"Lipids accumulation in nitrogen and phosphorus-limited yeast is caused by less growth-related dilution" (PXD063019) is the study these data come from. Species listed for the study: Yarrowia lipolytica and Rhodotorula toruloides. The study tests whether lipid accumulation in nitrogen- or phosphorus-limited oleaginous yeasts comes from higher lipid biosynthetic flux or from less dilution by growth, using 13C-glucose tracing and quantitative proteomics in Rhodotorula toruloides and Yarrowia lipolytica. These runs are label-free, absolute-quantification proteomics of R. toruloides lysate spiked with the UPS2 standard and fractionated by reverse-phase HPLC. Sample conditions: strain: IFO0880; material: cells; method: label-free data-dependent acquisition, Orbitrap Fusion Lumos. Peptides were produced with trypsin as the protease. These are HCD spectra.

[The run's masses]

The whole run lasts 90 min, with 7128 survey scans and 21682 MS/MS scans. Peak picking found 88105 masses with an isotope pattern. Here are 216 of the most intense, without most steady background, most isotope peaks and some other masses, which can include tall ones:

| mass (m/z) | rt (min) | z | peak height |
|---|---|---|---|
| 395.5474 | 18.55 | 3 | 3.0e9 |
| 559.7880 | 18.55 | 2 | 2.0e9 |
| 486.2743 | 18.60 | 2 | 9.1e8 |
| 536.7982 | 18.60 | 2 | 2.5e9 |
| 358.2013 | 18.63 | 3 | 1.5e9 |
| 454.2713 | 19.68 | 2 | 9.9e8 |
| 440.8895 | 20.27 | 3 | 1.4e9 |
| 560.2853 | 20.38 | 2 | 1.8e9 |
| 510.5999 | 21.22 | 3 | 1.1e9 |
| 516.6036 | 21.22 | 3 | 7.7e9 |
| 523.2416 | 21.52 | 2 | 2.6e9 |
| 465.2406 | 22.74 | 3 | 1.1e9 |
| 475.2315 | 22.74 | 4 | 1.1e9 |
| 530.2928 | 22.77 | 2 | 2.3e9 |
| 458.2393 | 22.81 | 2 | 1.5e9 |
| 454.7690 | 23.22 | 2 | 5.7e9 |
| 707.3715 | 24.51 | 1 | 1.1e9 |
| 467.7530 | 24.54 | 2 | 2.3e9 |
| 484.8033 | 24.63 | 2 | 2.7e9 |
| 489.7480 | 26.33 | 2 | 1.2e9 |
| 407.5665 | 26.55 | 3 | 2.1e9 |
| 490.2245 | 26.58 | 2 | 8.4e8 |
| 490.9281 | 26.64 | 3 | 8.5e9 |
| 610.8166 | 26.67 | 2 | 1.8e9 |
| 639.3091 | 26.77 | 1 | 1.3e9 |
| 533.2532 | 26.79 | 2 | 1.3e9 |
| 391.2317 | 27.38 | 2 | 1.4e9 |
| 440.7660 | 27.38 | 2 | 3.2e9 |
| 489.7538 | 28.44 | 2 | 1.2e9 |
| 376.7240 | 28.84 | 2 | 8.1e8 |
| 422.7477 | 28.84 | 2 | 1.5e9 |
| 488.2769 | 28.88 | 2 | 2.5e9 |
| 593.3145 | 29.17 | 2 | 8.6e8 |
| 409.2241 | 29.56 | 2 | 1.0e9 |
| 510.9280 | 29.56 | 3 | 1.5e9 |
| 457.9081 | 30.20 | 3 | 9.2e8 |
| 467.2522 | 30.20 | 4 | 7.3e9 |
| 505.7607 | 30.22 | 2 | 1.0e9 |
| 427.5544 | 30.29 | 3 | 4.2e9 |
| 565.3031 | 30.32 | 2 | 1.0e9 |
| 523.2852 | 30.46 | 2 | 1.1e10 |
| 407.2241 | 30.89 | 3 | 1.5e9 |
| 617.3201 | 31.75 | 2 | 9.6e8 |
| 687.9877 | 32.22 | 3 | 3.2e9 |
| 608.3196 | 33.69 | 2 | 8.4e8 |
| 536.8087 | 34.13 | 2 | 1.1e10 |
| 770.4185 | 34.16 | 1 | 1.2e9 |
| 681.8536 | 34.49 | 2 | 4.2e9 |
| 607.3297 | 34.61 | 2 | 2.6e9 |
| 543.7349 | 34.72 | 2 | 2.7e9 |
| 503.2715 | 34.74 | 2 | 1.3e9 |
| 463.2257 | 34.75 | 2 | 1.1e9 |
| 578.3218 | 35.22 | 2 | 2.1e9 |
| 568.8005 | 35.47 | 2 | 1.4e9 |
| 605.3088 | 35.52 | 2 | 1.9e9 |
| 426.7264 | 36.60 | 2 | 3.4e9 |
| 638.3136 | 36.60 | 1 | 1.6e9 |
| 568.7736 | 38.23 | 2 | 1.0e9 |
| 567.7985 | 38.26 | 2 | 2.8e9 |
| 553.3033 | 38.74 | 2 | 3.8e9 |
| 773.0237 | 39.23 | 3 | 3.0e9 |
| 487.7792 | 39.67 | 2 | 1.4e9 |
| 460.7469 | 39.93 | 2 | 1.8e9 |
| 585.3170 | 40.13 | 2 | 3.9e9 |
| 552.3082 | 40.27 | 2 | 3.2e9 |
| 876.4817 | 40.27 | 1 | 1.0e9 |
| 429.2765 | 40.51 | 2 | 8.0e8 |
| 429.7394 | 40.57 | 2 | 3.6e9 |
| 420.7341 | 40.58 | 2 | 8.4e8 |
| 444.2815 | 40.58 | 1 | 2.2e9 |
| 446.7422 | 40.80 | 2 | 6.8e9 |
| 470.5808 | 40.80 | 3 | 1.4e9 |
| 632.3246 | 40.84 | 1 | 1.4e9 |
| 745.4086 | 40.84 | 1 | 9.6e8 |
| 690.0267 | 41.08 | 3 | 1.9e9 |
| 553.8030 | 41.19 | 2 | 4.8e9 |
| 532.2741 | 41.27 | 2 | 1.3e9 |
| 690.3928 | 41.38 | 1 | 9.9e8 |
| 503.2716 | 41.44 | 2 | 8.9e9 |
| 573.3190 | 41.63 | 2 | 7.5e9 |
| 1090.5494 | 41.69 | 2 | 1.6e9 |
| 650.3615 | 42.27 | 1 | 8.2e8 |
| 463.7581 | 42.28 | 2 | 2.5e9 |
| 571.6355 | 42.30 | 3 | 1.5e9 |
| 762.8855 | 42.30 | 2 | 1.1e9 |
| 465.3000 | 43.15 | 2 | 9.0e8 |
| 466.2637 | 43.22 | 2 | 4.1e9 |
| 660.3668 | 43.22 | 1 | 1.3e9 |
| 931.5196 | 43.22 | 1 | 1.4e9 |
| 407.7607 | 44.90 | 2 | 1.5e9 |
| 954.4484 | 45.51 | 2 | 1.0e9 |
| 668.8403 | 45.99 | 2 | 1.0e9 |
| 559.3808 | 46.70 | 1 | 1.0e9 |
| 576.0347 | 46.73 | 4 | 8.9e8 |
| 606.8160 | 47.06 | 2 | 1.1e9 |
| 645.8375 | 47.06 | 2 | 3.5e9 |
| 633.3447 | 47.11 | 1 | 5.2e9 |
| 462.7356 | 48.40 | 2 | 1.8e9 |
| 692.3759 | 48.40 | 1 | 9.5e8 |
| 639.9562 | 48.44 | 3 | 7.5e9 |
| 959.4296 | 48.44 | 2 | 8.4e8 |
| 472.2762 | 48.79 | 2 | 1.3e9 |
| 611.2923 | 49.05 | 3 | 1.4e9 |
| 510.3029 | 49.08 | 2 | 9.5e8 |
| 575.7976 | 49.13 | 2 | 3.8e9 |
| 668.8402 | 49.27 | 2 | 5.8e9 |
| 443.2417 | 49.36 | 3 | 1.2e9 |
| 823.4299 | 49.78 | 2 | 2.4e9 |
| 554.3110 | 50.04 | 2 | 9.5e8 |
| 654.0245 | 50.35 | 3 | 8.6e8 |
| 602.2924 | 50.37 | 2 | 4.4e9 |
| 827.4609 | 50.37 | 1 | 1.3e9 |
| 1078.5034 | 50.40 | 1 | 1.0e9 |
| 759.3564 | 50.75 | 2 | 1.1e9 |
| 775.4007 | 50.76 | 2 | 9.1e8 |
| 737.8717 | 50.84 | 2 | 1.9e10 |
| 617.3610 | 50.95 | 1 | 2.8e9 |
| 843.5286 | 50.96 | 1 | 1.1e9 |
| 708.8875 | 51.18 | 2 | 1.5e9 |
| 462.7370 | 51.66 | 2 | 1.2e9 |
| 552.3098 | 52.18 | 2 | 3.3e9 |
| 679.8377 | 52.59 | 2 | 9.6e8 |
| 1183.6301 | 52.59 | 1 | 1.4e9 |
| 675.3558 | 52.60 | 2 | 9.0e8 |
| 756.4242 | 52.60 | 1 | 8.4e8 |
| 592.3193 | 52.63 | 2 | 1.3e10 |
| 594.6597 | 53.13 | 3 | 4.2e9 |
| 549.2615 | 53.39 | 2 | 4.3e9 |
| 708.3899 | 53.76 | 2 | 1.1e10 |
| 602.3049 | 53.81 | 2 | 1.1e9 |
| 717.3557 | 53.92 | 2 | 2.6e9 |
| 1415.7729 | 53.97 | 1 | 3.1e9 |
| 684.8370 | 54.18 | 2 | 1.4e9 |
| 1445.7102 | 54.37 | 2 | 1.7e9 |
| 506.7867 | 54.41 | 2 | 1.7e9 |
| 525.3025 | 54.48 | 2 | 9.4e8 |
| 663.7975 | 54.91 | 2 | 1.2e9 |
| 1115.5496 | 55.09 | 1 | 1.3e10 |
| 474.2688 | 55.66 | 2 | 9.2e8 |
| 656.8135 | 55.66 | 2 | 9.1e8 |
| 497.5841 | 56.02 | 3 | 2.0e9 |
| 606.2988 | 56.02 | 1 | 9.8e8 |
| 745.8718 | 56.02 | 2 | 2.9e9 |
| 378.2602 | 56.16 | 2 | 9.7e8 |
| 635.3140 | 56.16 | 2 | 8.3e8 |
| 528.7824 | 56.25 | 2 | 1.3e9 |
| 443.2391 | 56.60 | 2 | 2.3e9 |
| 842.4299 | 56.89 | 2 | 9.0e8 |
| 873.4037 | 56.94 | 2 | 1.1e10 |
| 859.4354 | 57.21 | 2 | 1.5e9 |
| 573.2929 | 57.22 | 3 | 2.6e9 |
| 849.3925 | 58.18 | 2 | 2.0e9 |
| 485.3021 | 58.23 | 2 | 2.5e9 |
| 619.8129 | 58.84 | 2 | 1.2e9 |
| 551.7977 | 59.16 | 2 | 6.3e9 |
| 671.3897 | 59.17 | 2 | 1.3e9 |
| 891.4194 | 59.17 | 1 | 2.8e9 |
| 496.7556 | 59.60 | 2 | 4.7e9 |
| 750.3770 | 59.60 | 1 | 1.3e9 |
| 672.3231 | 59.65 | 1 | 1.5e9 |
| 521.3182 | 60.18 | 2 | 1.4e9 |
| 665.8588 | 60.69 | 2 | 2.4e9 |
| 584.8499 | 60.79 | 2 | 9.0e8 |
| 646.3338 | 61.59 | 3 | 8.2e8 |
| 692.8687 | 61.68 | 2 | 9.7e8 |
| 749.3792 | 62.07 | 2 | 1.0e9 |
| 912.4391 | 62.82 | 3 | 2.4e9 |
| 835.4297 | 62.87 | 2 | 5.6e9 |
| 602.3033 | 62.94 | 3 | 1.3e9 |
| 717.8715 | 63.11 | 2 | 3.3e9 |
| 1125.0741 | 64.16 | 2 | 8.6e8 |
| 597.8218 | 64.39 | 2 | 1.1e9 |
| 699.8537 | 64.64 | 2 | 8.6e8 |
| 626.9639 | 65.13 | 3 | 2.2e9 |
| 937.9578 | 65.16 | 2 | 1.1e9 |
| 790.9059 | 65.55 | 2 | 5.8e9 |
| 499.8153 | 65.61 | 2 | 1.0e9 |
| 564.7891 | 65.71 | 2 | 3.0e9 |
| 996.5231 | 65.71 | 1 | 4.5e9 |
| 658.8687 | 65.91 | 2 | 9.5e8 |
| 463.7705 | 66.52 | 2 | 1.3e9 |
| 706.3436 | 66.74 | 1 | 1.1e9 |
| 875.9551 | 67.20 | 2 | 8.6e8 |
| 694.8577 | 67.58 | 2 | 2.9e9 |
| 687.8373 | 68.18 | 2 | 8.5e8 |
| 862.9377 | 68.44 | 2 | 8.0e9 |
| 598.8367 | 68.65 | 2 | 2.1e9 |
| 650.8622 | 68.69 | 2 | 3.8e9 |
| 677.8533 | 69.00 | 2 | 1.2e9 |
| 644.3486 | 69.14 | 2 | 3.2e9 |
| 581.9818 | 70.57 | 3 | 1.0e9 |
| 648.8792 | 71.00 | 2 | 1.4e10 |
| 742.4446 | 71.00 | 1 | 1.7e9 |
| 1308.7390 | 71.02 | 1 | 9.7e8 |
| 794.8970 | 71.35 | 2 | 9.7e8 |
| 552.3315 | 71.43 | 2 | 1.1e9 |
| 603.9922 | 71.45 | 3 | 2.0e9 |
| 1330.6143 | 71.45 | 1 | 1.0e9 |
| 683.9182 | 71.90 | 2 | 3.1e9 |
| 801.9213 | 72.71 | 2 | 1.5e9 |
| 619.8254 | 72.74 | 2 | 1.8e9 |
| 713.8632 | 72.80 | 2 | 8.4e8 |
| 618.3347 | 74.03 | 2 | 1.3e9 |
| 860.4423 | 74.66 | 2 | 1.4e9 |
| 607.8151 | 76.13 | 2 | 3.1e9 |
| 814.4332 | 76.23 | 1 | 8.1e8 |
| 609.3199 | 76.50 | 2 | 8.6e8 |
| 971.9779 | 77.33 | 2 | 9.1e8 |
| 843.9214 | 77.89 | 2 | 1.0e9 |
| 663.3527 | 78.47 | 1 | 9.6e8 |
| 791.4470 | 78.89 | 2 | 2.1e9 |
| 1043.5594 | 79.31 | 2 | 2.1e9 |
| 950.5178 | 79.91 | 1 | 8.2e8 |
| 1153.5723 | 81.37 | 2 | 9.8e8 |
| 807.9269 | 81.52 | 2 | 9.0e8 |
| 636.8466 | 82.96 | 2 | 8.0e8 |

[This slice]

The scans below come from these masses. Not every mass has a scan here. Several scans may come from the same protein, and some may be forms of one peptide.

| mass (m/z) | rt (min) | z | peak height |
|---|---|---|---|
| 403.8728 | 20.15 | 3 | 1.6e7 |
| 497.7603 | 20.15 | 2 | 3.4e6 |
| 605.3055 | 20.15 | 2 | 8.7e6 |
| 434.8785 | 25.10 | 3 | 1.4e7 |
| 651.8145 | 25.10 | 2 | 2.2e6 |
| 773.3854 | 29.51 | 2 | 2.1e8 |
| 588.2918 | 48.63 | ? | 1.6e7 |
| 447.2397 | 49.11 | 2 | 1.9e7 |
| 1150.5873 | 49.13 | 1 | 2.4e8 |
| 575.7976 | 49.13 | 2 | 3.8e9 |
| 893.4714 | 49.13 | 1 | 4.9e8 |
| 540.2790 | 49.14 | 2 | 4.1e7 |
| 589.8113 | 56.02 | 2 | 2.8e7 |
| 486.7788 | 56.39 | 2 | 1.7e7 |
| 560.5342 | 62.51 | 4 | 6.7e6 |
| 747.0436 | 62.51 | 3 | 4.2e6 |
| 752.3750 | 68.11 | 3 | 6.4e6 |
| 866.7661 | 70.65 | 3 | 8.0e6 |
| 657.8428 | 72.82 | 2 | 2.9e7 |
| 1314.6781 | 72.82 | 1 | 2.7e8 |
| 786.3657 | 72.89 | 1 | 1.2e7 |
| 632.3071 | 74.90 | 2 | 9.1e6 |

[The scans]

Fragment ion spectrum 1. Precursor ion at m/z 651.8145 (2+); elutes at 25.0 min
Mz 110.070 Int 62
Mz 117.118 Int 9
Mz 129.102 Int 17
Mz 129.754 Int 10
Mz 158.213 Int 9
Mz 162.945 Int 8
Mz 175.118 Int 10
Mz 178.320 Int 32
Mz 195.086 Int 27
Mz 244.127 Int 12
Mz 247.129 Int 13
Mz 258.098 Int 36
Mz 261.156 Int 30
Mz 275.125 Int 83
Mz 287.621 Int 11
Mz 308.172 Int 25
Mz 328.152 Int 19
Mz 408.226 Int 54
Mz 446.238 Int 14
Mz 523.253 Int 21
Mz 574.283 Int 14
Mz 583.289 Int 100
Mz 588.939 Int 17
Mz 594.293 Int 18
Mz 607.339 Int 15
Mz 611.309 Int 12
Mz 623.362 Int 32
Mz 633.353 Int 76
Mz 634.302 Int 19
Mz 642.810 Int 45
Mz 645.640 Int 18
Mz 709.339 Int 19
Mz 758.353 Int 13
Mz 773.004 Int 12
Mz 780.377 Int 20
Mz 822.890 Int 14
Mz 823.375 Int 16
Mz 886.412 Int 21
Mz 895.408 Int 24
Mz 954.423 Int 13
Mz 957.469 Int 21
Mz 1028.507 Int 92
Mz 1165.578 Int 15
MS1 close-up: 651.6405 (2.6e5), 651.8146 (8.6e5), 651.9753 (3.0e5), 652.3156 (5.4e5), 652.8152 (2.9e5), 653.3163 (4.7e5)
Explained peaks: 583.289 -> y10++, 1028.507 -> y9, 275.125 -> b2, 110.070 -> imm. H, 408.226 -> y3, 642.810 -> p-H2O++, 261.156 -> y2, 895.408 -> b8, 957.469 -> y8, 523.253 -> y4, 780.377 -> b7, 328.152 -> b3-H2O, 709.339 -> b6, 594.293 -> y5, 129.102 -> y1-H2O, 1165.578 -> y10, 574.283 -> y10-H2O++, 247.129 -> a2, 244.127 -> y2-NH3
Matches:
- HHATYVAN[Deamidated]FNK (prob. 99%)
From: Superoxide dismutase (AAT19DRAFT_15909, A0A2T0A5F0)

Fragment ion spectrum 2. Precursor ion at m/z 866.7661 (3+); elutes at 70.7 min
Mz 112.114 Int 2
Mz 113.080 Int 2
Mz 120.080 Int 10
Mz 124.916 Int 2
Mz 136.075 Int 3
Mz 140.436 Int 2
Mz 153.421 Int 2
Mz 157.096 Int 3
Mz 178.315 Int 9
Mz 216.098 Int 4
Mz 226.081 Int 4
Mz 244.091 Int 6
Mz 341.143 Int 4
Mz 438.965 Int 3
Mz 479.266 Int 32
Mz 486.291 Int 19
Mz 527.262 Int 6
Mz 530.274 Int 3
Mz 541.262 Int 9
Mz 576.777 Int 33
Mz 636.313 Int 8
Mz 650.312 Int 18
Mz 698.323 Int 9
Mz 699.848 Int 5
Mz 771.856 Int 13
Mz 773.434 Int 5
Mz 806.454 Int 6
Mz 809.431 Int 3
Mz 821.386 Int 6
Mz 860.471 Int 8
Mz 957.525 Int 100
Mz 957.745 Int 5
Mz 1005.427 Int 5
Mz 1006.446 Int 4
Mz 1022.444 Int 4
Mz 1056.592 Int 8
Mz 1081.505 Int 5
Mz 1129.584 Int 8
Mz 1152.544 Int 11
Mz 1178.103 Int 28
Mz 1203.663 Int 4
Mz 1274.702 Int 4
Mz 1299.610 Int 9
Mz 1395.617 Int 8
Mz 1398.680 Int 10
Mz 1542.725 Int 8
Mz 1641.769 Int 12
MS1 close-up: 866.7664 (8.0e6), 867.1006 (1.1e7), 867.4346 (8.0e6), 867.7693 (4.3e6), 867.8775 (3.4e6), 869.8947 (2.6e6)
Explained peaks: 957.525 -> y9, 479.266 -> y9++, 1178.103 -> y22++, 486.291 -> y4, 771.856 -> b14++, 1641.769 -> b15, 120.080 -> imm. F, 698.323 -> b13++, 1395.617 -> b13, 1129.584 -> y21++, 1056.592 -> y10, 860.471 -> y8, 244.091 -> b2, 821.386 -> b15++, 773.434 -> y7, 216.098 -> a2, 341.143 -> b3, 226.081 -> b2-H2O, 1203.663 -> y11, 1274.702 -> y12, 136.075 -> imm. Y, 530.274 -> PPTPH internal
Matches:
- NEPPTPHPAGYYAFVPSSSLPLEK (prob. 90%)
From: Uncharacterized protein (FGENESH: predicted gene_11.155, A0A0K3CLJ1)

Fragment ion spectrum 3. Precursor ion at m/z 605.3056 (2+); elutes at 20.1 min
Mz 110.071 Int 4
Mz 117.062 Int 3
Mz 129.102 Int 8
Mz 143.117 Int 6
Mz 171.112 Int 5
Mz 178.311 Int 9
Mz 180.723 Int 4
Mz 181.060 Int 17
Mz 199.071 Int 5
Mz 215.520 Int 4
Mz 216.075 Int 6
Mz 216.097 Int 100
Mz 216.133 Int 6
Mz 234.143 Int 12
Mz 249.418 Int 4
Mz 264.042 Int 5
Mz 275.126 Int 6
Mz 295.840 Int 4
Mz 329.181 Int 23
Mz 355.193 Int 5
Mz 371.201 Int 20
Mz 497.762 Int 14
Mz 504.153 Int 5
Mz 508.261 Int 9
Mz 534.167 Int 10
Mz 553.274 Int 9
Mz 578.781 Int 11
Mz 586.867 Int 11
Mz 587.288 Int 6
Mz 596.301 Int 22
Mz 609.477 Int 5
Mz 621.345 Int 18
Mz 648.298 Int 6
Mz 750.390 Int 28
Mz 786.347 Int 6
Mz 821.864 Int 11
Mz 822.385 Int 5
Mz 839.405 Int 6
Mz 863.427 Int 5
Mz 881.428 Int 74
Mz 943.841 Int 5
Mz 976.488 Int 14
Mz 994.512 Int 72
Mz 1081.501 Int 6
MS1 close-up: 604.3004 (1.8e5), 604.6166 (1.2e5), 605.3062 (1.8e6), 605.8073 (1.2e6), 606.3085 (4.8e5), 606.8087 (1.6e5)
Explained peaks: 216.097 -> b2, 881.428 -> y7, 994.512 -> y8, 750.390 -> y6, 329.181 -> b3, 596.301 -> p-H2O++, 371.201 -> y3, 621.345 -> y5, 497.762 -> y8++, 234.143 -> y2, 553.274 -> y9-NH3++, 508.261 -> y4, 129.102 -> y1-H2O, 839.405 -> b7, 216.133 -> y2-H2O, 275.126 -> HH internal, 822.385 -> b7-NH3, 199.071 -> b2-NH3, 110.071 -> imm. H
Matches:
- SQIMELHHSK (prob. 99%)
From: Superoxide dismutase (AAT19DRAFT_15909, A0A2T0A5F0)

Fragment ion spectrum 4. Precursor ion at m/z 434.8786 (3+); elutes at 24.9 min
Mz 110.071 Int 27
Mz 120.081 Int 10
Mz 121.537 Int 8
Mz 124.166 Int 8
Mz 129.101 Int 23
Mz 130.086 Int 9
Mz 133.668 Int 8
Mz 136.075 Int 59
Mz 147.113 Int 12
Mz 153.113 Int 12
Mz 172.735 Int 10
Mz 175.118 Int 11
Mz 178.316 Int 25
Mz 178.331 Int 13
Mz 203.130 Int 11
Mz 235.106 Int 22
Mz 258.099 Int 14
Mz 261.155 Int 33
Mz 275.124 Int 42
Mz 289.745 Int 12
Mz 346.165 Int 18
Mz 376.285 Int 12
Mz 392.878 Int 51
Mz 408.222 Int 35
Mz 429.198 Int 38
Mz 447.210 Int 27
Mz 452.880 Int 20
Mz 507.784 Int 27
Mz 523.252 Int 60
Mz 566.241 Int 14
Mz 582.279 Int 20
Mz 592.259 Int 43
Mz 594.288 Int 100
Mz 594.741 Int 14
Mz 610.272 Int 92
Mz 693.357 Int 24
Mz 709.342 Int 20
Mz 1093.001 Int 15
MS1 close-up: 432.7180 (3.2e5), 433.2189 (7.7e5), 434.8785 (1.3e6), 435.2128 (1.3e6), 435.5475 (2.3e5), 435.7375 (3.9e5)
The same neutral mass as scan 1, in a different charge state and at about the same time. Recurring here: scan 1's b2, b6, y2, y3, y4 and y5.
Explained peaks: 594.288 -> y5, 610.272 -> b5, 523.252 -> y4, 136.075 -> imm. Y, 592.259 -> b5-H2O, 275.124 -> b2, 408.222 -> y3, 261.155 -> y2, 110.071 -> imm. H, 447.210 -> b4, 693.357 -> y6, 129.101 -> y1-H2O, 582.279 -> a5, 709.342 -> b6, 346.165 -> b3, 147.113 -> y1, 120.081 -> imm. F, 130.086 -> y1-NH3
Matches:
- HHATYVAN[Deamidated]FNK (prob. 98%)
From: Superoxide dismutase (AAT19DRAFT_15909, A0A2T0A5F0)

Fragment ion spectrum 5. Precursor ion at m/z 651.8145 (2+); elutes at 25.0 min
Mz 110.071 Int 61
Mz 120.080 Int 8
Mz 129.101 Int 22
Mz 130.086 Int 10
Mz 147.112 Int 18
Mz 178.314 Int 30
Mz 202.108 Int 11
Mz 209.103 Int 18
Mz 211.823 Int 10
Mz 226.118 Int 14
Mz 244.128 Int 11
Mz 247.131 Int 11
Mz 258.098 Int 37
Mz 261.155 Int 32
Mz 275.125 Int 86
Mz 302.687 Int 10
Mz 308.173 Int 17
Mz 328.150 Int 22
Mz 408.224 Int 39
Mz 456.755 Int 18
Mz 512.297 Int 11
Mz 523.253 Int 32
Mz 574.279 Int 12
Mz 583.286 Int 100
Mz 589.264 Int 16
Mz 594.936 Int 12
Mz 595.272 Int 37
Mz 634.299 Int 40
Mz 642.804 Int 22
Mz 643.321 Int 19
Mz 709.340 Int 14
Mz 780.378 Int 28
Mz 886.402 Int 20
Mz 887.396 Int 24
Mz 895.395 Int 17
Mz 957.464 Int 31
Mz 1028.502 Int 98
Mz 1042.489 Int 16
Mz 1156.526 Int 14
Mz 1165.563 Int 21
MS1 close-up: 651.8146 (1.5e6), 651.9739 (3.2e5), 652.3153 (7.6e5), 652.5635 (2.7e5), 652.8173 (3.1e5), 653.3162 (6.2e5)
The same precursor as scan 1 and at about the same time. Shared peaks include that scan's b8, y2, y3, y4, y8, y9, y10 and y10++.
Explained peaks: 583.286 -> y10++, 1028.502 -> y9, 275.125 -> b2, 110.071 -> imm. H, 408.224 -> y3, 261.155 -> y2, 523.253 -> y4, 957.464 -> y8, 780.378 -> b7, 328.150 -> b3-H2O, 129.101 -> y1-H2O, 642.804 -> p-H2O++, 1165.563 -> y10, 209.103 -> HA internal, 147.112 -> y1, 895.395 -> b8, 709.340 -> b6, 1156.526 -> b10, 574.279 -> y10-H2O++, 244.128 -> y2-NH3, 247.131 -> a2, 130.086 -> y1-NH3, 120.080 -> imm. F
Matches:
- HHATYVAN[Deamidated]FNK (prob. 99%)
From: Superoxide dismutase (AAT19DRAFT_15909, A0A2T0A5F0)

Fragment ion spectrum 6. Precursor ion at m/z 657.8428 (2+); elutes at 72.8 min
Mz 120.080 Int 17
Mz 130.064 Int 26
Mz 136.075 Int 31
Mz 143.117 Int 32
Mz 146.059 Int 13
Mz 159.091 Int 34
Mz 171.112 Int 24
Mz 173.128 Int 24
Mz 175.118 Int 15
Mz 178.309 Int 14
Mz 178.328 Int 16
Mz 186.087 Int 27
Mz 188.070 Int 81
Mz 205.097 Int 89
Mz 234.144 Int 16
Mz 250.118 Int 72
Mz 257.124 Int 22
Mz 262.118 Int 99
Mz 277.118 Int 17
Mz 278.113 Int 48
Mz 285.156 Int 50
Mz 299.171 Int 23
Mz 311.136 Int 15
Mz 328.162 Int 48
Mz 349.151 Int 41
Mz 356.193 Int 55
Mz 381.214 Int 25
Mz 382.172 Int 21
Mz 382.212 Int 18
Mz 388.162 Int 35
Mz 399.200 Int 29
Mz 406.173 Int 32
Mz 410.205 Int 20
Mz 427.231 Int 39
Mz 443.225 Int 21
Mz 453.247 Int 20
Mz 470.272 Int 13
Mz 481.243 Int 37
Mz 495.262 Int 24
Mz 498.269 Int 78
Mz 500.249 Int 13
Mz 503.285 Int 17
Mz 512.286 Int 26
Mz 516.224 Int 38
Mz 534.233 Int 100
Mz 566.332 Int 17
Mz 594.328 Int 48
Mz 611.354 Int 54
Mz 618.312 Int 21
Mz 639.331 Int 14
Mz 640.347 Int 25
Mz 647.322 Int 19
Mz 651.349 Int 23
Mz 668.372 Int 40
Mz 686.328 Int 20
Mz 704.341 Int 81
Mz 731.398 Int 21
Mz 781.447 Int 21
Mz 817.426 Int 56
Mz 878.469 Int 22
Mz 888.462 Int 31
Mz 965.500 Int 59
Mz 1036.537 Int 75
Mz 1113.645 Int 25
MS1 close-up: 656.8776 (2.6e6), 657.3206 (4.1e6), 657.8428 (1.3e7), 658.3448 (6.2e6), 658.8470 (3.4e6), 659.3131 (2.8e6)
Explained peaks: 534.233 -> y5, 262.118 -> y2, 205.097 -> y1, 704.341 -> y7, 498.269 -> b6, 1036.537 -> b12-NH3, 817.426 -> y8, 356.193 -> b4, 611.354 -> b7, 285.156 -> b3, 328.162 -> NAAA internal, 594.328 -> b7-NH3, 349.151 -> y3, 668.372 -> b8, 427.231 -> b5, 516.224 -> y5-H2O, 481.243 -> b6-NH3, 388.162 -> y4-H2O, 159.091 -> imm. W, 143.117 -> a2, 406.173 -> y4, 888.462 -> y9, 186.087 -> NA internal, 171.112 -> b2, 651.349 -> b8-NH3, 299.171 -> GIQ internal, 257.124 -> NAA internal, 781.447 -> b9, 686.328 -> y7-H2O, 410.205 -> b5-NH3, 647.322 -> y6, 470.272 -> a6
Matches:
- AVNAAALGIQGSGW (prob. 99%)
From: Superoxide dismutase (AAT19DRAFT_15909, A0A2T0A5F0)

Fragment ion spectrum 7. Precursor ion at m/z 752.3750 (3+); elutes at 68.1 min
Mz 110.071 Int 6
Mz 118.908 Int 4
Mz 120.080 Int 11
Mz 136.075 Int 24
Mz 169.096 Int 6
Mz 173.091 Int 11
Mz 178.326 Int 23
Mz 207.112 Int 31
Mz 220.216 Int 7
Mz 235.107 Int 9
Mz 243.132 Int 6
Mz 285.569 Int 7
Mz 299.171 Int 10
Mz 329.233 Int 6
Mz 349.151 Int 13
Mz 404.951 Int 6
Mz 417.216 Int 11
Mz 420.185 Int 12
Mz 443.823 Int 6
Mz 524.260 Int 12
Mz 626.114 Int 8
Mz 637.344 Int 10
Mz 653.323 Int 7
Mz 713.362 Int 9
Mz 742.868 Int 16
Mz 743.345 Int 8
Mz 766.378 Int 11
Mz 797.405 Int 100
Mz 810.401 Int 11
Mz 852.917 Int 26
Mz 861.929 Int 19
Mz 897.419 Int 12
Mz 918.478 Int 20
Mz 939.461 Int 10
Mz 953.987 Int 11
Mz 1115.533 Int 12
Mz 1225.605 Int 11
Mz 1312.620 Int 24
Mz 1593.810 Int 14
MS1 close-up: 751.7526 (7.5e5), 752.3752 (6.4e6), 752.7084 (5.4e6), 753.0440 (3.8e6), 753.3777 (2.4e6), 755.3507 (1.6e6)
Explained peaks: 797.405 -> y14++, 207.112 -> a2, 852.917 -> y15-H2O++, 136.075 -> imm. Y, 1312.620 -> y11, 918.478 -> y16++, 861.929 -> y15++, 1593.810 -> y14, 349.151 -> b3, 420.185 -> b4, 524.260 -> y4, 897.419 -> y7, 766.378 -> y6, 1225.605 -> y10, 953.987 -> y17++, 299.171 -> NAL internal, 637.344 -> y5, 235.107 -> b2, 713.362 -> y12++, 243.132 -> LE internal, 110.071 -> imm. H, 169.096 -> PA internal
Matches:
- AYNALEPAISSQIMELH[Oxidation]HSK (prob. 50%)
- AYNALEPAISSQIMELHH[Oxidation]SK (prob. 50%)
Positional isomers that this scan does not fully resolve.
From: Superoxide dismutase (AAT19DRAFT_15909, A0A2T0A5F0)

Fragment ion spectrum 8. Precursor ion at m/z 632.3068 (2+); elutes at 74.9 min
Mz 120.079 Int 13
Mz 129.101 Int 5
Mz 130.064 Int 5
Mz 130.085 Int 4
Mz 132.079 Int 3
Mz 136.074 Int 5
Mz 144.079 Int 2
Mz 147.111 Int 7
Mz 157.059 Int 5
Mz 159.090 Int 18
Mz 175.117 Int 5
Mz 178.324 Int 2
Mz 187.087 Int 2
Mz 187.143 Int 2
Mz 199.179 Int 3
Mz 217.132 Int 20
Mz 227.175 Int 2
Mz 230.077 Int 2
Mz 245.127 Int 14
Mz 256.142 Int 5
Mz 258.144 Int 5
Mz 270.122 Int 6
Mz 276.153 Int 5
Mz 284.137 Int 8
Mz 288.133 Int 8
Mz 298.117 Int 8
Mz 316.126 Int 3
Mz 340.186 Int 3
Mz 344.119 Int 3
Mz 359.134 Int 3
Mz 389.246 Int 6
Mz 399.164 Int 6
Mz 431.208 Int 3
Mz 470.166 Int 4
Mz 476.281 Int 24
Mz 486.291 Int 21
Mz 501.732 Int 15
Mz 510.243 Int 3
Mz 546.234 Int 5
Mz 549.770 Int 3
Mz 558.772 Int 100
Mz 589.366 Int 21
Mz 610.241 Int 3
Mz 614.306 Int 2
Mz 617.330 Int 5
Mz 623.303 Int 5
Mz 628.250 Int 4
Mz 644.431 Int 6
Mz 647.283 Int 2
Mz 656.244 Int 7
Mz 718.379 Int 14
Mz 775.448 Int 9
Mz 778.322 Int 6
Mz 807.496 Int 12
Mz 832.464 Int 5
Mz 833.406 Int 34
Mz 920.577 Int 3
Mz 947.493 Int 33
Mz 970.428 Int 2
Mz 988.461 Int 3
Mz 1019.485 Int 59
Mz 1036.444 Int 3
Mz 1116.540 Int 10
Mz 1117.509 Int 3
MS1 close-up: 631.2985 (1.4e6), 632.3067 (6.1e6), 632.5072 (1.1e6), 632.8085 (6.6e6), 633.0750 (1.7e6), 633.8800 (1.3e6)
Explained peaks: 558.772 -> y9++, 1019.485 -> y8, 833.406 -> y7, 486.291 -> y4, 217.132 -> a2, 159.090 -> imm. W, 501.732 -> y8-NH3++, 718.379 -> y6, 245.127 -> b2, 120.079 -> imm. F, 1116.540 -> y9, 284.137 -> PW internal, 147.111 -> y1, 778.322 -> b6, 389.246 -> y3, 399.164 -> PWD internal, 546.234 -> b4, 617.330 -> y5, 276.153 -> y2, 129.101 -> y1-H2O, 623.303 -> p-H2O++, 258.144 -> y2-H2O, 256.142 -> PW-CO internal, 130.085 -> y1-NH3, 549.770 -> y9-H2O++, 510.243 -> y8++, 340.186 -> PLE internal, 988.461 -> b8, 431.208 -> b3, 1117.509 -> b9, 647.283 -> b5
Matches:
- FPWDTMPLEK (prob. 99%)
From: BY PROTMAP: gi|472584121|gb|EMS21727.1| protein of Uncharacterized protein family, YAP/Alf4/glomulin [Rhodosporidium toruloides NP11] gi|647394555|emb|CDR35786.1| RHTO0S01e07074g1_1 [Rhodosporidium... (FGENESH: predicted gene_10.50, A0A0K3CKZ1)

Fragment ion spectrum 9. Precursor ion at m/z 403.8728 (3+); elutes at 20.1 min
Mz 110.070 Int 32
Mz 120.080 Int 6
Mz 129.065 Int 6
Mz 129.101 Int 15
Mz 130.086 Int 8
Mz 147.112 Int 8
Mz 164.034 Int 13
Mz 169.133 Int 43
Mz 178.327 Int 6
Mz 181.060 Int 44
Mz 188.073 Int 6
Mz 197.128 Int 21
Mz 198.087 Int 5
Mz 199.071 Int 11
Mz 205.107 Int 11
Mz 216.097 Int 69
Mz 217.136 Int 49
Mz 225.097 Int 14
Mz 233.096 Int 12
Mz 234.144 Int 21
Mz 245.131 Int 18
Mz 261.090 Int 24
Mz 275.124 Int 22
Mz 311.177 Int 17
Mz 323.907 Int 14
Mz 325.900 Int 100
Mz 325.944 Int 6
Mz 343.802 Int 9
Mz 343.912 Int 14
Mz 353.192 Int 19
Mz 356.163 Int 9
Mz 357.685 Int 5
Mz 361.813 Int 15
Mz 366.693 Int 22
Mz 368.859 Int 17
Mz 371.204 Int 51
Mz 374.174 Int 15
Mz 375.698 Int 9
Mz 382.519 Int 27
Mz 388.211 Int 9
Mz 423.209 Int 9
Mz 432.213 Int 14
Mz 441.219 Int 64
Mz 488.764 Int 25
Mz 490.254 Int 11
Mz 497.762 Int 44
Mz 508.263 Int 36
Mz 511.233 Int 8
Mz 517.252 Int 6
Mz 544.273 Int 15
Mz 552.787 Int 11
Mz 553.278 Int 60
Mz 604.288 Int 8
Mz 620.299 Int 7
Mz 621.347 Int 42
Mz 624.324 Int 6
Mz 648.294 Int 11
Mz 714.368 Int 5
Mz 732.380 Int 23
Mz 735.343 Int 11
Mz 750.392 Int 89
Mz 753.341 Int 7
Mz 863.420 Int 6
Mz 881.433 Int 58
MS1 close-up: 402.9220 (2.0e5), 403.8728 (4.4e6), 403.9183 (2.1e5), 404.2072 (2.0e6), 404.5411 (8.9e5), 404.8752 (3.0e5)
The same neutral mass as scan 3, in a different charge state and at about the same time. Recurring here: that scan's b2, y2, y3, y4, y5, y6, y7 and y8++.
Explained peaks: 750.392 -> y6, 216.097 -> b2, 441.219 -> y7++, 553.278 -> y9-NH3++, 881.433 -> y7, 371.204 -> y3, 217.136 -> IM-CO internal, 497.762 -> y8++, 621.347 -> y5, 508.263 -> y4, 110.070 -> imm. H, 261.090 -> ME internal, 732.380 -> y6-H2O, 275.124 -> HH internal, 366.693 -> y6-H2O++, 234.144 -> y2, 353.192 -> y3-H2O, 245.131 -> IM internal, 311.177 -> y5++, 129.101 -> y1-H2O, 374.174 -> IME internal, 432.213 -> y7-H2O++, 225.097 -> HS internal, 233.096 -> ME-CO internal, 552.787 -> y9-H2O++, 490.254 -> y4-H2O, 199.071 -> b2-NH3, 388.211 -> LHH internal, 375.698 -> y6++, 356.163 -> IME-H2O internal, 511.233 -> MELH internal, 147.112 -> y1, 130.086 -> y1-NH3, 863.420 -> y7-H2O, 517.252 -> ELHH internal, 198.087 -> b2-H2O
Matches:
- SQIMELHHSK (prob. 99%)
From: Superoxide dismutase (AAT19DRAFT_15909, A0A2T0A5F0)

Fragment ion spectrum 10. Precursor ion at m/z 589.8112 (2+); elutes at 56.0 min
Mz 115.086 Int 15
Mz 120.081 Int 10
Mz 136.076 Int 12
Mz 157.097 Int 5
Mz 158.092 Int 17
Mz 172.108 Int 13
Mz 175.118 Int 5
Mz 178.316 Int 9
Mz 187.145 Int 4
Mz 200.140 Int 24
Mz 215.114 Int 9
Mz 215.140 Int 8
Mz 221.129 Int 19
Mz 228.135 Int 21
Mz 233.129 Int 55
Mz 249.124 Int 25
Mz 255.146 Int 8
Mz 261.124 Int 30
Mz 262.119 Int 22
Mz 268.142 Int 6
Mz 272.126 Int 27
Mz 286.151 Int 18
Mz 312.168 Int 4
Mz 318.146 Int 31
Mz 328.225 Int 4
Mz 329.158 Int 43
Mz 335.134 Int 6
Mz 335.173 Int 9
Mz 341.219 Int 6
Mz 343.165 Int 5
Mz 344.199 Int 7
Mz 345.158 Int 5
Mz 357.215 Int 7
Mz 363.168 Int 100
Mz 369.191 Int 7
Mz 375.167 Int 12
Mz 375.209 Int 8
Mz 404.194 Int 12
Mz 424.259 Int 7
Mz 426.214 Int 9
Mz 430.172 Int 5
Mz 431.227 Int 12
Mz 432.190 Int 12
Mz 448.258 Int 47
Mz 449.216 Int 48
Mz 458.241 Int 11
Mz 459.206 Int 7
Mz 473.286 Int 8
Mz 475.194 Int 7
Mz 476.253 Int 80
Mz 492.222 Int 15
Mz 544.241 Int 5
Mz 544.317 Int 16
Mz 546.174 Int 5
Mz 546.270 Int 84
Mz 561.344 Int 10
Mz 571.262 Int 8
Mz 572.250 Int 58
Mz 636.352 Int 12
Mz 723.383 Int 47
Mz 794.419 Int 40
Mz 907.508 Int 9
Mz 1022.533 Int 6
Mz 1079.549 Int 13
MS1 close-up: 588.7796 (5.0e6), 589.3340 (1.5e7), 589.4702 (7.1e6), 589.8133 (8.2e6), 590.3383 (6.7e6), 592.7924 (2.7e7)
Explained peaks: 723.383 -> y6, 794.419 -> y7, 272.126 -> b3, 158.092 -> y1-NH3, 1079.549 -> y10, 636.352 -> y5, 136.076 -> imm. Y, 907.508 -> y8, 473.286 -> y4, 1022.533 -> y9, 175.118 -> y1, 157.097 -> b2
Matches:
- VGDLASYINAR (prob. 99%)
From: Uncharacterized protein (FGENESH: predicted gene_11.155, A0A0K3CLJ1)

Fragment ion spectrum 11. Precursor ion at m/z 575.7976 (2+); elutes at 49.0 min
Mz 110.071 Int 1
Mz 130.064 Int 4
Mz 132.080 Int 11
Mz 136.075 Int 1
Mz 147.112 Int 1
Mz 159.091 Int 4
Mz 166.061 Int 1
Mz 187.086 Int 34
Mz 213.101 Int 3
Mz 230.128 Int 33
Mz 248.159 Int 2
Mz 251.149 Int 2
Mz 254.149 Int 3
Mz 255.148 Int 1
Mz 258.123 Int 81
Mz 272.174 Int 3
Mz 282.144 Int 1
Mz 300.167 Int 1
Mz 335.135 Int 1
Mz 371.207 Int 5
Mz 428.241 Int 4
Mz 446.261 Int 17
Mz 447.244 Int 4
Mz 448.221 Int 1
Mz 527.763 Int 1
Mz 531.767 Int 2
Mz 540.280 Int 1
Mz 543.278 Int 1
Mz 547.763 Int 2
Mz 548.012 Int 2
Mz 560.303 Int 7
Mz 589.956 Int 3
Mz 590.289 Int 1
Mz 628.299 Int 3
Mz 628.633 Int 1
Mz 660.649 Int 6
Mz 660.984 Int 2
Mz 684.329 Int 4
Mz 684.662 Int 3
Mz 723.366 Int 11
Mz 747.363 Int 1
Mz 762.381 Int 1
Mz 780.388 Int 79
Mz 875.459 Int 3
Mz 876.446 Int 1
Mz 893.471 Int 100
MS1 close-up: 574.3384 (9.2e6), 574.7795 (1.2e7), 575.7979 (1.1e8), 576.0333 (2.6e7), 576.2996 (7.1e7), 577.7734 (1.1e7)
Explained peaks: 893.471 -> y8, 258.123 -> b2, 780.388 -> y7, 230.128 -> a2, 446.261 -> y4, 723.366 -> y6, 560.303 -> y5, 371.207 -> b3, 159.091 -> imm. W, 447.244 -> y8++, 875.459 -> y8-H2O, 531.767 -> y9-NH3++, 248.159 -> y2, 136.075 -> imm. Y, 147.112 -> y1, 762.381 -> y7-H2O, 540.280 -> y9++, 876.446 -> y8-NH3, 335.135 -> GYN internal, 448.221 -> LGYN internal, 543.278 -> y5-NH3
Matches:
- AWLGYNPTTK (prob. 99%)
From: Superoxide dismutase (AAT19DRAFT_15909, A0A2T0A5F0)

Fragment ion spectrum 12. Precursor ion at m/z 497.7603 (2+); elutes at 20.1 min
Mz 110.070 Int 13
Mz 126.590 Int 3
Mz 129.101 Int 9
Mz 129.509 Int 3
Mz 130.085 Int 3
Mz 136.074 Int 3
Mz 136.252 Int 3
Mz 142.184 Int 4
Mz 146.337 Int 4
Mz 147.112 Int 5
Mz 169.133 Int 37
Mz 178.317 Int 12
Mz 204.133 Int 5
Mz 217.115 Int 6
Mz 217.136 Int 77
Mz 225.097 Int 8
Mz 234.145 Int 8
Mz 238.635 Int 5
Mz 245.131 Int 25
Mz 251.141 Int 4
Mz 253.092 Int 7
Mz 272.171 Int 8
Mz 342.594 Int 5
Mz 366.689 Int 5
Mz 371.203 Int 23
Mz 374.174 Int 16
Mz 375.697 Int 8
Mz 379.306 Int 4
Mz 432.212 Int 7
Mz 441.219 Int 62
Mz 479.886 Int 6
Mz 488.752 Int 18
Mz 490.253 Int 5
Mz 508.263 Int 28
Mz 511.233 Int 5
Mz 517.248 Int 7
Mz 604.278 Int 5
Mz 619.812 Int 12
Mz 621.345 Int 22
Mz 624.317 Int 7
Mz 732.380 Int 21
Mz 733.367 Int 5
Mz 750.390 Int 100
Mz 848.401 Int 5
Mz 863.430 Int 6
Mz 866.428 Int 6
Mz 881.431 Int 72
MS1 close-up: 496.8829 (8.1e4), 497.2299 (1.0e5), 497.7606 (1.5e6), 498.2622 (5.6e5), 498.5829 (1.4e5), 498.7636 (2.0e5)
Against scan 9, this peptide measures about 215.09 Da lighter. The two peak together, so the shorter may have broken off the longer in the ion source. Recurring here: that scan's y2, y3, y4, y5, y6, y6++, y7 and y7++.
Explained peaks: 750.390 -> y6, 217.136 -> a2, 881.431 -> y7, 441.219 -> y7++, 508.263 -> y4, 245.131 -> b2, 371.203 -> y3, 621.345 -> y5, 732.380 -> y6-H2O, 488.752 -> p-H2O++, 374.174 -> b3, 110.070 -> imm. H, 129.101 -> y1-H2O, 234.145 -> y2, 225.097 -> HS internal, 375.697 -> y6++, 624.317 -> b5, 517.248 -> ELHH internal, 432.212 -> y7-H2O++, 217.115 -> y2-NH3, 511.233 -> MELH internal, 848.401 -> b7, 147.112 -> y1, 490.253 -> y4-H2O, 366.689 -> y6-H2O++, 733.367 -> y6-NH3, 130.085 -> y1-NH3
Matches:
- IMELHHSK (prob. 98%)
From: Superoxide dismutase (AAT19DRAFT_15909, A0A2T0A5F0)

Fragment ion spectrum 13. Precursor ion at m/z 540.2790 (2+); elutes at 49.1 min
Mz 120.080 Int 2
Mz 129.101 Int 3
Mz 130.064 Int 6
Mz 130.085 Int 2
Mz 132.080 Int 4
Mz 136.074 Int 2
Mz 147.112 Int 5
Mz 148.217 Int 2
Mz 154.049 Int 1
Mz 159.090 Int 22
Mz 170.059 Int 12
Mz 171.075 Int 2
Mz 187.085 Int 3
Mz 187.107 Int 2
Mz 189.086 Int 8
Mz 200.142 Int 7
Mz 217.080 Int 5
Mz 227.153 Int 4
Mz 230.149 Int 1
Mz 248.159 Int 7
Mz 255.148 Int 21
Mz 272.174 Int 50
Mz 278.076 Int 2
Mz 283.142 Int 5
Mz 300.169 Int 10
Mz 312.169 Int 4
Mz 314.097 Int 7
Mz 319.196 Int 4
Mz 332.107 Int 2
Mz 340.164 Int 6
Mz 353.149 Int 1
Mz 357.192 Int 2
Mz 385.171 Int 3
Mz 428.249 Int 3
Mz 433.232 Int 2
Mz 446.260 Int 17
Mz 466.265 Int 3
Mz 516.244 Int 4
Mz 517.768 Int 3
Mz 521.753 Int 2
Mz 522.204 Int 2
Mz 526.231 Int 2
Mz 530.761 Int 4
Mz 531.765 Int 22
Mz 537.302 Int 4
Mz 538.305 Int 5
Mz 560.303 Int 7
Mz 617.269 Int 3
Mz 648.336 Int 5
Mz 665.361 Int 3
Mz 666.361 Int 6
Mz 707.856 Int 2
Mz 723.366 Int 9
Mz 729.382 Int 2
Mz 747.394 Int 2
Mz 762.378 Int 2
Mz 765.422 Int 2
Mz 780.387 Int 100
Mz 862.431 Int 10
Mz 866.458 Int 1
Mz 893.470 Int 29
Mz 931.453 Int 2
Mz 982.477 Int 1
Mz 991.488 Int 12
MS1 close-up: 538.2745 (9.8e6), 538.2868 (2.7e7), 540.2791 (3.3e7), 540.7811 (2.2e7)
Compared with scan 11, this peptide measures about 71.04 Da lighter. The two peak together, so the shorter may have broken off the longer in the ion source. The peaks in common include that scan's y1, y2, y4, y5, y6, y7 and y8. Moved by the same mass: scan 11's b3 to 300.169 (b2 here).
Explained peaks: 780.387 -> y7, 272.174 -> a2, 893.470 -> y8, 531.765 -> p-NH3++, 159.090 -> imm. W, 446.260 -> y4, 300.169 -> b2, 723.366 -> y6, 248.159 -> y2, 560.303 -> y5, 147.112 -> y1, 129.101 -> y1-H2O, 428.249 -> y4-H2O, 617.269 -> b5-NH3, 130.085 -> y1-NH3, 762.378 -> y7-H2O, 136.074 -> imm. Y, 357.192 -> b3, 230.149 -> y2-H2O
Matches:
- WLGYNPTTK (prob. 99%)
From: Superoxide dismutase (AAT19DRAFT_15909, A0A2T0A5F0)

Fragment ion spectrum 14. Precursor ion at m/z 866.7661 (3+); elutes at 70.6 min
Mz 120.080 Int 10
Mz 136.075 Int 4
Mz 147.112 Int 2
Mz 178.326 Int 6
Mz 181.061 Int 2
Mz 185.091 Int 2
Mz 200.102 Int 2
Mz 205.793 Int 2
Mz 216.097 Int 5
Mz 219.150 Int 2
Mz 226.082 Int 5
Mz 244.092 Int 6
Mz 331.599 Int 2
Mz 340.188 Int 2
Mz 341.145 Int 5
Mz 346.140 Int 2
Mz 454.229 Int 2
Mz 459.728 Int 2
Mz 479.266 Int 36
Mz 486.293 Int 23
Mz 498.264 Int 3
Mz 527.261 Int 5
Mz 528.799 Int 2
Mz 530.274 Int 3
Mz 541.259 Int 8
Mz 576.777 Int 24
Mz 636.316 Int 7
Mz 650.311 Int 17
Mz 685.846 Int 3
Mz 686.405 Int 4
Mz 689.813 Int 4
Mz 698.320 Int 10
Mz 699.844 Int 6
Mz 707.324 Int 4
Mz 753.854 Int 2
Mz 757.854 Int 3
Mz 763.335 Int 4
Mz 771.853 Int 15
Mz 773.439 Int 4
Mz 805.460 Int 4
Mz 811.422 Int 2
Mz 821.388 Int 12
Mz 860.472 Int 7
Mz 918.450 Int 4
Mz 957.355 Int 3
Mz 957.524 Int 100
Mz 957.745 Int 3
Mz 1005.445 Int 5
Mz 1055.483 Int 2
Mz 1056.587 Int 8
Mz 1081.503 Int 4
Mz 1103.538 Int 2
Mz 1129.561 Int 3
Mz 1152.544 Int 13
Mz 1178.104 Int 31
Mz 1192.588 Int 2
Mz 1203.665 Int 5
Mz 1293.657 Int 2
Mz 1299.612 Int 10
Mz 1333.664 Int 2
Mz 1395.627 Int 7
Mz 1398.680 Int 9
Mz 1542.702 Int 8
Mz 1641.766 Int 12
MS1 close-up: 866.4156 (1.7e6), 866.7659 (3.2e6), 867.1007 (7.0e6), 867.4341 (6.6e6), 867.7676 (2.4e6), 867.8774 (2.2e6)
Same precursor as scan 2 and at about the same time. The peaks in common include scan 2's y4, y7, y8, y9, y9++, y10, y11 and y22++.
Explained peaks: 957.524 -> y9, 479.266 -> y9++, 1178.104 -> y22++, 486.293 -> y4, 771.853 -> b14++, 1641.766 -> b15, 821.388 -> b15++, 120.080 -> imm. F, 698.320 -> b13++, 1542.702 -> b14, 1056.587 -> y10, 860.472 -> y8, 1395.627 -> b13, 244.092 -> b2, 216.097 -> a2, 226.082 -> b2-H2O, 341.145 -> b3, 1203.665 -> y11, 686.405 -> y6, 773.439 -> y7, 763.335 -> b14-NH3++, 136.075 -> imm. Y, 689.813 -> b13-NH3++, 530.274 -> PPTPH internal, 340.188 -> PLE internal, 528.799 -> y10++, 147.112 -> y1, 185.091 -> PS internal
Matches:
- NEPPTPHPAGYYAFVPSSSLPLEK (prob. 90%)
From: Uncharacterized protein (FGENESH: predicted gene_11.155, A0A0K3CLJ1)

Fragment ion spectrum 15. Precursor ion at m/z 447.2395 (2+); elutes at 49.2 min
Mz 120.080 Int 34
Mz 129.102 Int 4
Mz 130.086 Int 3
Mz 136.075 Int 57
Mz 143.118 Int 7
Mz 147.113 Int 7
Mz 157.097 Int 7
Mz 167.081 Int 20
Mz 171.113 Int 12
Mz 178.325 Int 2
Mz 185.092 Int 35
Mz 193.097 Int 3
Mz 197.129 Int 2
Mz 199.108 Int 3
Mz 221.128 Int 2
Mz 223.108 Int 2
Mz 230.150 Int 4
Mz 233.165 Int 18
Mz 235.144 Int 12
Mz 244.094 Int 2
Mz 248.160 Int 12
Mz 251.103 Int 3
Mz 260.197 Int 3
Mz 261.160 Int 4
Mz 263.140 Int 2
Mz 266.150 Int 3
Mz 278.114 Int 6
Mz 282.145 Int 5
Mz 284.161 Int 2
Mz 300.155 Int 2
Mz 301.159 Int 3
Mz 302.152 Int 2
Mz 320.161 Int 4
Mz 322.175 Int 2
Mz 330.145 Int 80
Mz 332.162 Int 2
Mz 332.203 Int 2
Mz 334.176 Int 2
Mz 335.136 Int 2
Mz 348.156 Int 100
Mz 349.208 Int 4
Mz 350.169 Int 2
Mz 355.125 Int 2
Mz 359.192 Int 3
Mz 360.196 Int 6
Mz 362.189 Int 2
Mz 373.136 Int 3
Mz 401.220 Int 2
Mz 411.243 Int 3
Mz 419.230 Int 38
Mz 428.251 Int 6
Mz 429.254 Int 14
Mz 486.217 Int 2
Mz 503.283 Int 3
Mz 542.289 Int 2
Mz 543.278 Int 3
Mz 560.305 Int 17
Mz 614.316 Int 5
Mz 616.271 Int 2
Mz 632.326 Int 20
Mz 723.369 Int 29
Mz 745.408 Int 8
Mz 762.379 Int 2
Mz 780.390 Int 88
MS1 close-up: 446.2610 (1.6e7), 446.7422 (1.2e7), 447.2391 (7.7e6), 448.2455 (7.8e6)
Against scan 13, this peptide measures about 186.08 Da lighter. Recurring here: that scan's y1, y2, y5, y6 and y7. Shifted by that mass: that scan's b3 to 171.113 (b2 here).
Explained peaks: 780.390 -> y7, 136.075 -> imm. Y, 723.369 -> y6, 560.305 -> y5, 171.113 -> b2, 248.160 -> y2, 143.118 -> a2, 147.113 -> y1, 428.251 -> y4-H2O, 282.145 -> PTT-H2O internal, 349.208 -> y3, 129.102 -> y1-H2O, 230.150 -> y2-H2O, 543.278 -> y5-NH3, 130.086 -> y1-NH3, 762.379 -> y7-H2O, 335.136 -> GYN internal, 362.189 -> y6++, 542.289 -> y5-H2O, 300.155 -> PTT internal, 334.176 -> b3
Matches:
- LGYNPTTK (prob. 99%)
From: Superoxide dismutase (AAT19DRAFT_15909, A0A2T0A5F0)

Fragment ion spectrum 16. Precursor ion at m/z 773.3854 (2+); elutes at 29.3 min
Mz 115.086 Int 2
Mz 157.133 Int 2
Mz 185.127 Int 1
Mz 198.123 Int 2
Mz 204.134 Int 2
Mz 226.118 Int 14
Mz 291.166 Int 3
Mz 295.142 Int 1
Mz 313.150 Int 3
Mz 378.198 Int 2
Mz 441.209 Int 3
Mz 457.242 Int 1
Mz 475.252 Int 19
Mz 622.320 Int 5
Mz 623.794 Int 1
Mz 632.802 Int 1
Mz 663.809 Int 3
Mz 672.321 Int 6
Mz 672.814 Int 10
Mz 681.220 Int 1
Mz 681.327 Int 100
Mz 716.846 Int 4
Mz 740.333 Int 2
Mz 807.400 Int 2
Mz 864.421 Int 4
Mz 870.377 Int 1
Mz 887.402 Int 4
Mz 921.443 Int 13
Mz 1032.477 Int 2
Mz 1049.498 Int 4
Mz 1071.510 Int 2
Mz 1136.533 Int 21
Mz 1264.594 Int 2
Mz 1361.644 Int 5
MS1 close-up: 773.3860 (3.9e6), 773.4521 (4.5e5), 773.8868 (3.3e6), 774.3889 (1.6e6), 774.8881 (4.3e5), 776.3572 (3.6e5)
Explained peaks: 681.327 -> y14++, 1136.533 -> y12, 475.252 -> y5, 226.118 -> PQ internal, 921.443 -> y10, 672.814 -> y14-NH3++, 672.321 -> y14-H2O++, 1361.644 -> y14, 622.320 -> y6, 716.846 -> y15++, 864.421 -> y9, 1049.498 -> y11, 313.150 -> PQS internal, 441.209 -> PQSQ internal, 291.166 -> y3, 198.123 -> PQ-CO internal, 1264.594 -> y13, 378.198 -> y4, 807.400 -> y8, 204.134 -> y2, 1032.477 -> y11-NH3, 157.133 -> a2, 457.242 -> y5-H2O, 185.127 -> b2, 623.794 -> y13-H2O++, 632.802 -> y13++, 295.142 -> PQS-H2O internal
Matches:
- LAPQSQGGGQFPSSGK (prob. 99%)
From: Superoxide dismutase (AAT19DRAFT_15909, A0A2T0A5F0)

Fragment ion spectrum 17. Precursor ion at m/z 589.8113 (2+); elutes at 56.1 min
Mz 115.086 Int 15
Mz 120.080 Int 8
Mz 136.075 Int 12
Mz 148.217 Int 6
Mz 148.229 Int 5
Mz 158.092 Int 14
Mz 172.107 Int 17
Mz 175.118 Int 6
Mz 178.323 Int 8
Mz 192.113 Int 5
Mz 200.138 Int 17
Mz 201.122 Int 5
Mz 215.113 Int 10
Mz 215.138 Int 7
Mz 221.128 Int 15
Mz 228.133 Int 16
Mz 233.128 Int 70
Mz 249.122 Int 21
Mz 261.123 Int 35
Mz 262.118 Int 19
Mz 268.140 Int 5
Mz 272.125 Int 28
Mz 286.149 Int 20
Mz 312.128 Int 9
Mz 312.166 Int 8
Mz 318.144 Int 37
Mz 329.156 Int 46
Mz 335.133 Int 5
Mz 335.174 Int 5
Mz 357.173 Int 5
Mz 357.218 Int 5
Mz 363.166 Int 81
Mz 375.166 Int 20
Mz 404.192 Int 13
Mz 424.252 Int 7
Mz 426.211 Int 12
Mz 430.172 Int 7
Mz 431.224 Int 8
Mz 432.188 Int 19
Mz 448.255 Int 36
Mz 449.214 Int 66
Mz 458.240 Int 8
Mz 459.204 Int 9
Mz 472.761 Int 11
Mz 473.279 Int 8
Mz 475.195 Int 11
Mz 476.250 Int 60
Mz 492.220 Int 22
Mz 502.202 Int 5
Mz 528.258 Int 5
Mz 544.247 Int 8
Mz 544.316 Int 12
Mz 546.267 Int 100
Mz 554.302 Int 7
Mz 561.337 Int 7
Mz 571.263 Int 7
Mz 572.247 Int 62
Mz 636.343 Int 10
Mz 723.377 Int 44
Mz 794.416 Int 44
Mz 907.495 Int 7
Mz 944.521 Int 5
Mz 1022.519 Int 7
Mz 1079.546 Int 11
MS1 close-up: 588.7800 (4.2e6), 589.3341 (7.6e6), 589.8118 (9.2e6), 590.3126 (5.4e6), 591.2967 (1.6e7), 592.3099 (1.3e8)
The same precursor as scan 10 and at about the same time. The peaks in common include scan 10's y1, y4, y5, y6, y7, y8, y9 and y10.
Explained peaks: 723.377 -> y6, 794.416 -> y7, 272.125 -> b3, 158.092 -> y1-NH3, 136.075 -> imm. Y, 1079.546 -> y10, 636.343 -> y5, 473.279 -> y4, 907.495 -> y8, 1022.519 -> y9, 175.118 -> y1
Matches:
- VGDLASYINAR (prob. 99%)
From: Uncharacterized protein (FGENESH: predicted gene_11.155, A0A0K3CLJ1)

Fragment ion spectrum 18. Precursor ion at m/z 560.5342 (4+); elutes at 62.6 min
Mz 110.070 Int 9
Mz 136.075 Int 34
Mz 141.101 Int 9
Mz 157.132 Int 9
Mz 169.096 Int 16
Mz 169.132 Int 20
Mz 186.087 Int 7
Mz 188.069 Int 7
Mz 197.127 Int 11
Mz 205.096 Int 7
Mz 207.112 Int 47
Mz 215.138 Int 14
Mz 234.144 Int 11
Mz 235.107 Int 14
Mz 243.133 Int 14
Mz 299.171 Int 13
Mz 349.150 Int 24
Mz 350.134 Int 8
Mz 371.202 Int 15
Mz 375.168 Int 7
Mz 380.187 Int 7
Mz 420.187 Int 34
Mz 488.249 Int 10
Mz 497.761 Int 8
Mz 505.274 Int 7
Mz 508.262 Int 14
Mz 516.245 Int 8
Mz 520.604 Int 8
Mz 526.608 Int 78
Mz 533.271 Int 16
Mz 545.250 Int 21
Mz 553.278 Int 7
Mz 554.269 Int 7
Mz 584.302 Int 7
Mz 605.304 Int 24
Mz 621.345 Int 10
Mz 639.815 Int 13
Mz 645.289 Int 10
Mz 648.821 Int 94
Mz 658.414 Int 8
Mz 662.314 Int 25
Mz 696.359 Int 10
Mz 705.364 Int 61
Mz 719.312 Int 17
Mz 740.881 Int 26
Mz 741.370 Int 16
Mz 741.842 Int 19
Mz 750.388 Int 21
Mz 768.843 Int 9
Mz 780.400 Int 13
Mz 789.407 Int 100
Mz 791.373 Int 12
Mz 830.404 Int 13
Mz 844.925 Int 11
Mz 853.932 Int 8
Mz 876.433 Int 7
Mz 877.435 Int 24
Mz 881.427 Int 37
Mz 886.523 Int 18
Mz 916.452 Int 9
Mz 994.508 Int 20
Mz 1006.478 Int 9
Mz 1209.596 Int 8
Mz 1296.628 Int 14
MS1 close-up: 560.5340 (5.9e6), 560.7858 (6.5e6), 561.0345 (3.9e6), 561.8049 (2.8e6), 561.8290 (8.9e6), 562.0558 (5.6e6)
Compared with scan 3, the neutral mass is about 1029.51 Da heavier. The peaks in common include that scan's y2, y3, y4, y5, y6, y7, y8 and y8++.
Explained peaks: 789.407 -> y14++, 648.821 -> y11++, 526.608 -> y14+++, 705.364 -> y12++, 207.112 -> a2, 881.427 -> y7, 136.075 -> imm. Y, 420.187 -> b4, 740.881 -> y13++, 662.314 -> b6, 349.150 -> b3, 605.304 -> y10++, 750.388 -> y6, 994.508 -> y8, 169.096 -> PA internal, 533.271 -> b5, 371.202 -> y3, 1296.628 -> y11, 235.107 -> b2, 508.262 -> y4, 215.138 -> LE-CO internal, 243.133 -> LE internal, 639.815 -> y11-H2O++, 830.404 -> b8, 780.400 -> y14-H2O++, 299.171 -> NAL internal, 844.925 -> y15-H2O++, 234.144 -> y2, 621.345 -> y5, 696.359 -> y12-H2O++, 645.289 -> b6-NH3, 110.070 -> imm. H, 141.101 -> PA-CO internal, 516.245 -> b5-NH3, 1209.596 -> y10, 853.932 -> y15++, 497.761 -> y8++, 584.302 -> PAISSQ internal, 505.274 -> a5, 186.087 -> NA internal, 553.278 -> y9-NH3++
Matches:
- AYNALEPAISSQIMELHHSK (prob. 99%)
From: Superoxide dismutase (AAT19DRAFT_15909, A0A2T0A5F0)

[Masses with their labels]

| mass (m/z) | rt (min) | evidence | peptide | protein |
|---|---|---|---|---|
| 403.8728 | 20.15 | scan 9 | SQIMELHHSK | Superoxide dismutase (A0A2T0A5F0) |
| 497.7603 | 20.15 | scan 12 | IMELHHSK | Superoxide dismutase (A0A2T0A5F0) |
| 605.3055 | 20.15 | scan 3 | SQIMELHHSK | Superoxide dismutase (A0A2T0A5F0) |
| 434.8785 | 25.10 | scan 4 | HHATYVAN[Deamidated]FNK | Superoxide dismutase (A0A2T0A5F0) |
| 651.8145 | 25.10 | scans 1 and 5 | HHATYVAN[Deamidated]FNK | Superoxide dismutase (A0A2T0A5F0) |
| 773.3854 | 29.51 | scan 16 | LAPQSQGGGQFPSSGK | Superoxide dismutase (A0A2T0A5F0) |
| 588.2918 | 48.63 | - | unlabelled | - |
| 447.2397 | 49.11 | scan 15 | LGYNPTTK | Superoxide dismutase (A0A2T0A5F0) |
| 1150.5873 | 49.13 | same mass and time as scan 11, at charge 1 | AWLGYNPTTK | Superoxide dismutase (A0A2T0A5F0) |
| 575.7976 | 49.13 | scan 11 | AWLGYNPTTK | Superoxide dismutase (A0A2T0A5F0) |
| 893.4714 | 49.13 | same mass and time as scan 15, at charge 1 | LGYNPTTK | Superoxide dismutase (A0A2T0A5F0) |
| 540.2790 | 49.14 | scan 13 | WLGYNPTTK | Superoxide dismutase (A0A2T0A5F0) |
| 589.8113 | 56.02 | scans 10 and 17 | VGDLASYINAR | Uncharacterized protein (A0A0K3CLJ1) |
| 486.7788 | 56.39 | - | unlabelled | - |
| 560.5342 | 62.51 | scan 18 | AYNALEPAISSQIMELHHSK | Superoxide dismutase (A0A2T0A5F0) |
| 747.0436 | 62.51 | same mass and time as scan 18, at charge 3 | AYNALEPAISSQIMELHHSK | Superoxide dismutase (A0A2T0A5F0) |
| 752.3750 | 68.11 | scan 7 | AYNALEPAISSQIMELH[Oxidation]HSK (site uncertain) | Superoxide dismutase (A0A2T0A5F0) |
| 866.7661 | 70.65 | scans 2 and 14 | NEPPTPHPAGYYAFVPSSSLPLEK | Uncharacterized protein (A0A0K3CLJ1) |
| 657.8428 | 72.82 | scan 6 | AVNAAALGIQGSGW | Superoxide dismutase (A0A2T0A5F0) |
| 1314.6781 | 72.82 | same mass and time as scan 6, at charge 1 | AVNAAALGIQGSGW | Superoxide dismutase (A0A2T0A5F0) |
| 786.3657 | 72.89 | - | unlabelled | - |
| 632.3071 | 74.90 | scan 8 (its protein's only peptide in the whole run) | FPWDTMPLEK | BY PROTMAP: gi|472584121|gb|EMS21727.1| protein of Uncharacterized protein family, YAP/Alf4/glomulin [Rhodosporidium toruloides NP11] gi|647394555|emb|CDR35786.1| RHTO0S01e07074g1_1 [Rhodosporidium... (A0A0K3CKZ1) (rests on one peptide) |

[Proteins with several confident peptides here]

- Scans 1, 3, 4, 5, 6, 7, 9, 11, 12, 13, 15, 16 and 18: 9 peptides of Superoxide dismutase (AAT19DRAFT_15909, A0A2T0A5F0). These scans cover residues 25-55, 96-111 and 129-152 of its 212 residues.
- Scans 2, 10, 14 and 17: 2 peptides of Uncharacterized protein (FGENESH: predicted gene_11.155, A0A0K3CLJ1). These scans cover residues 213-223 and 336-359 of its 927 residues.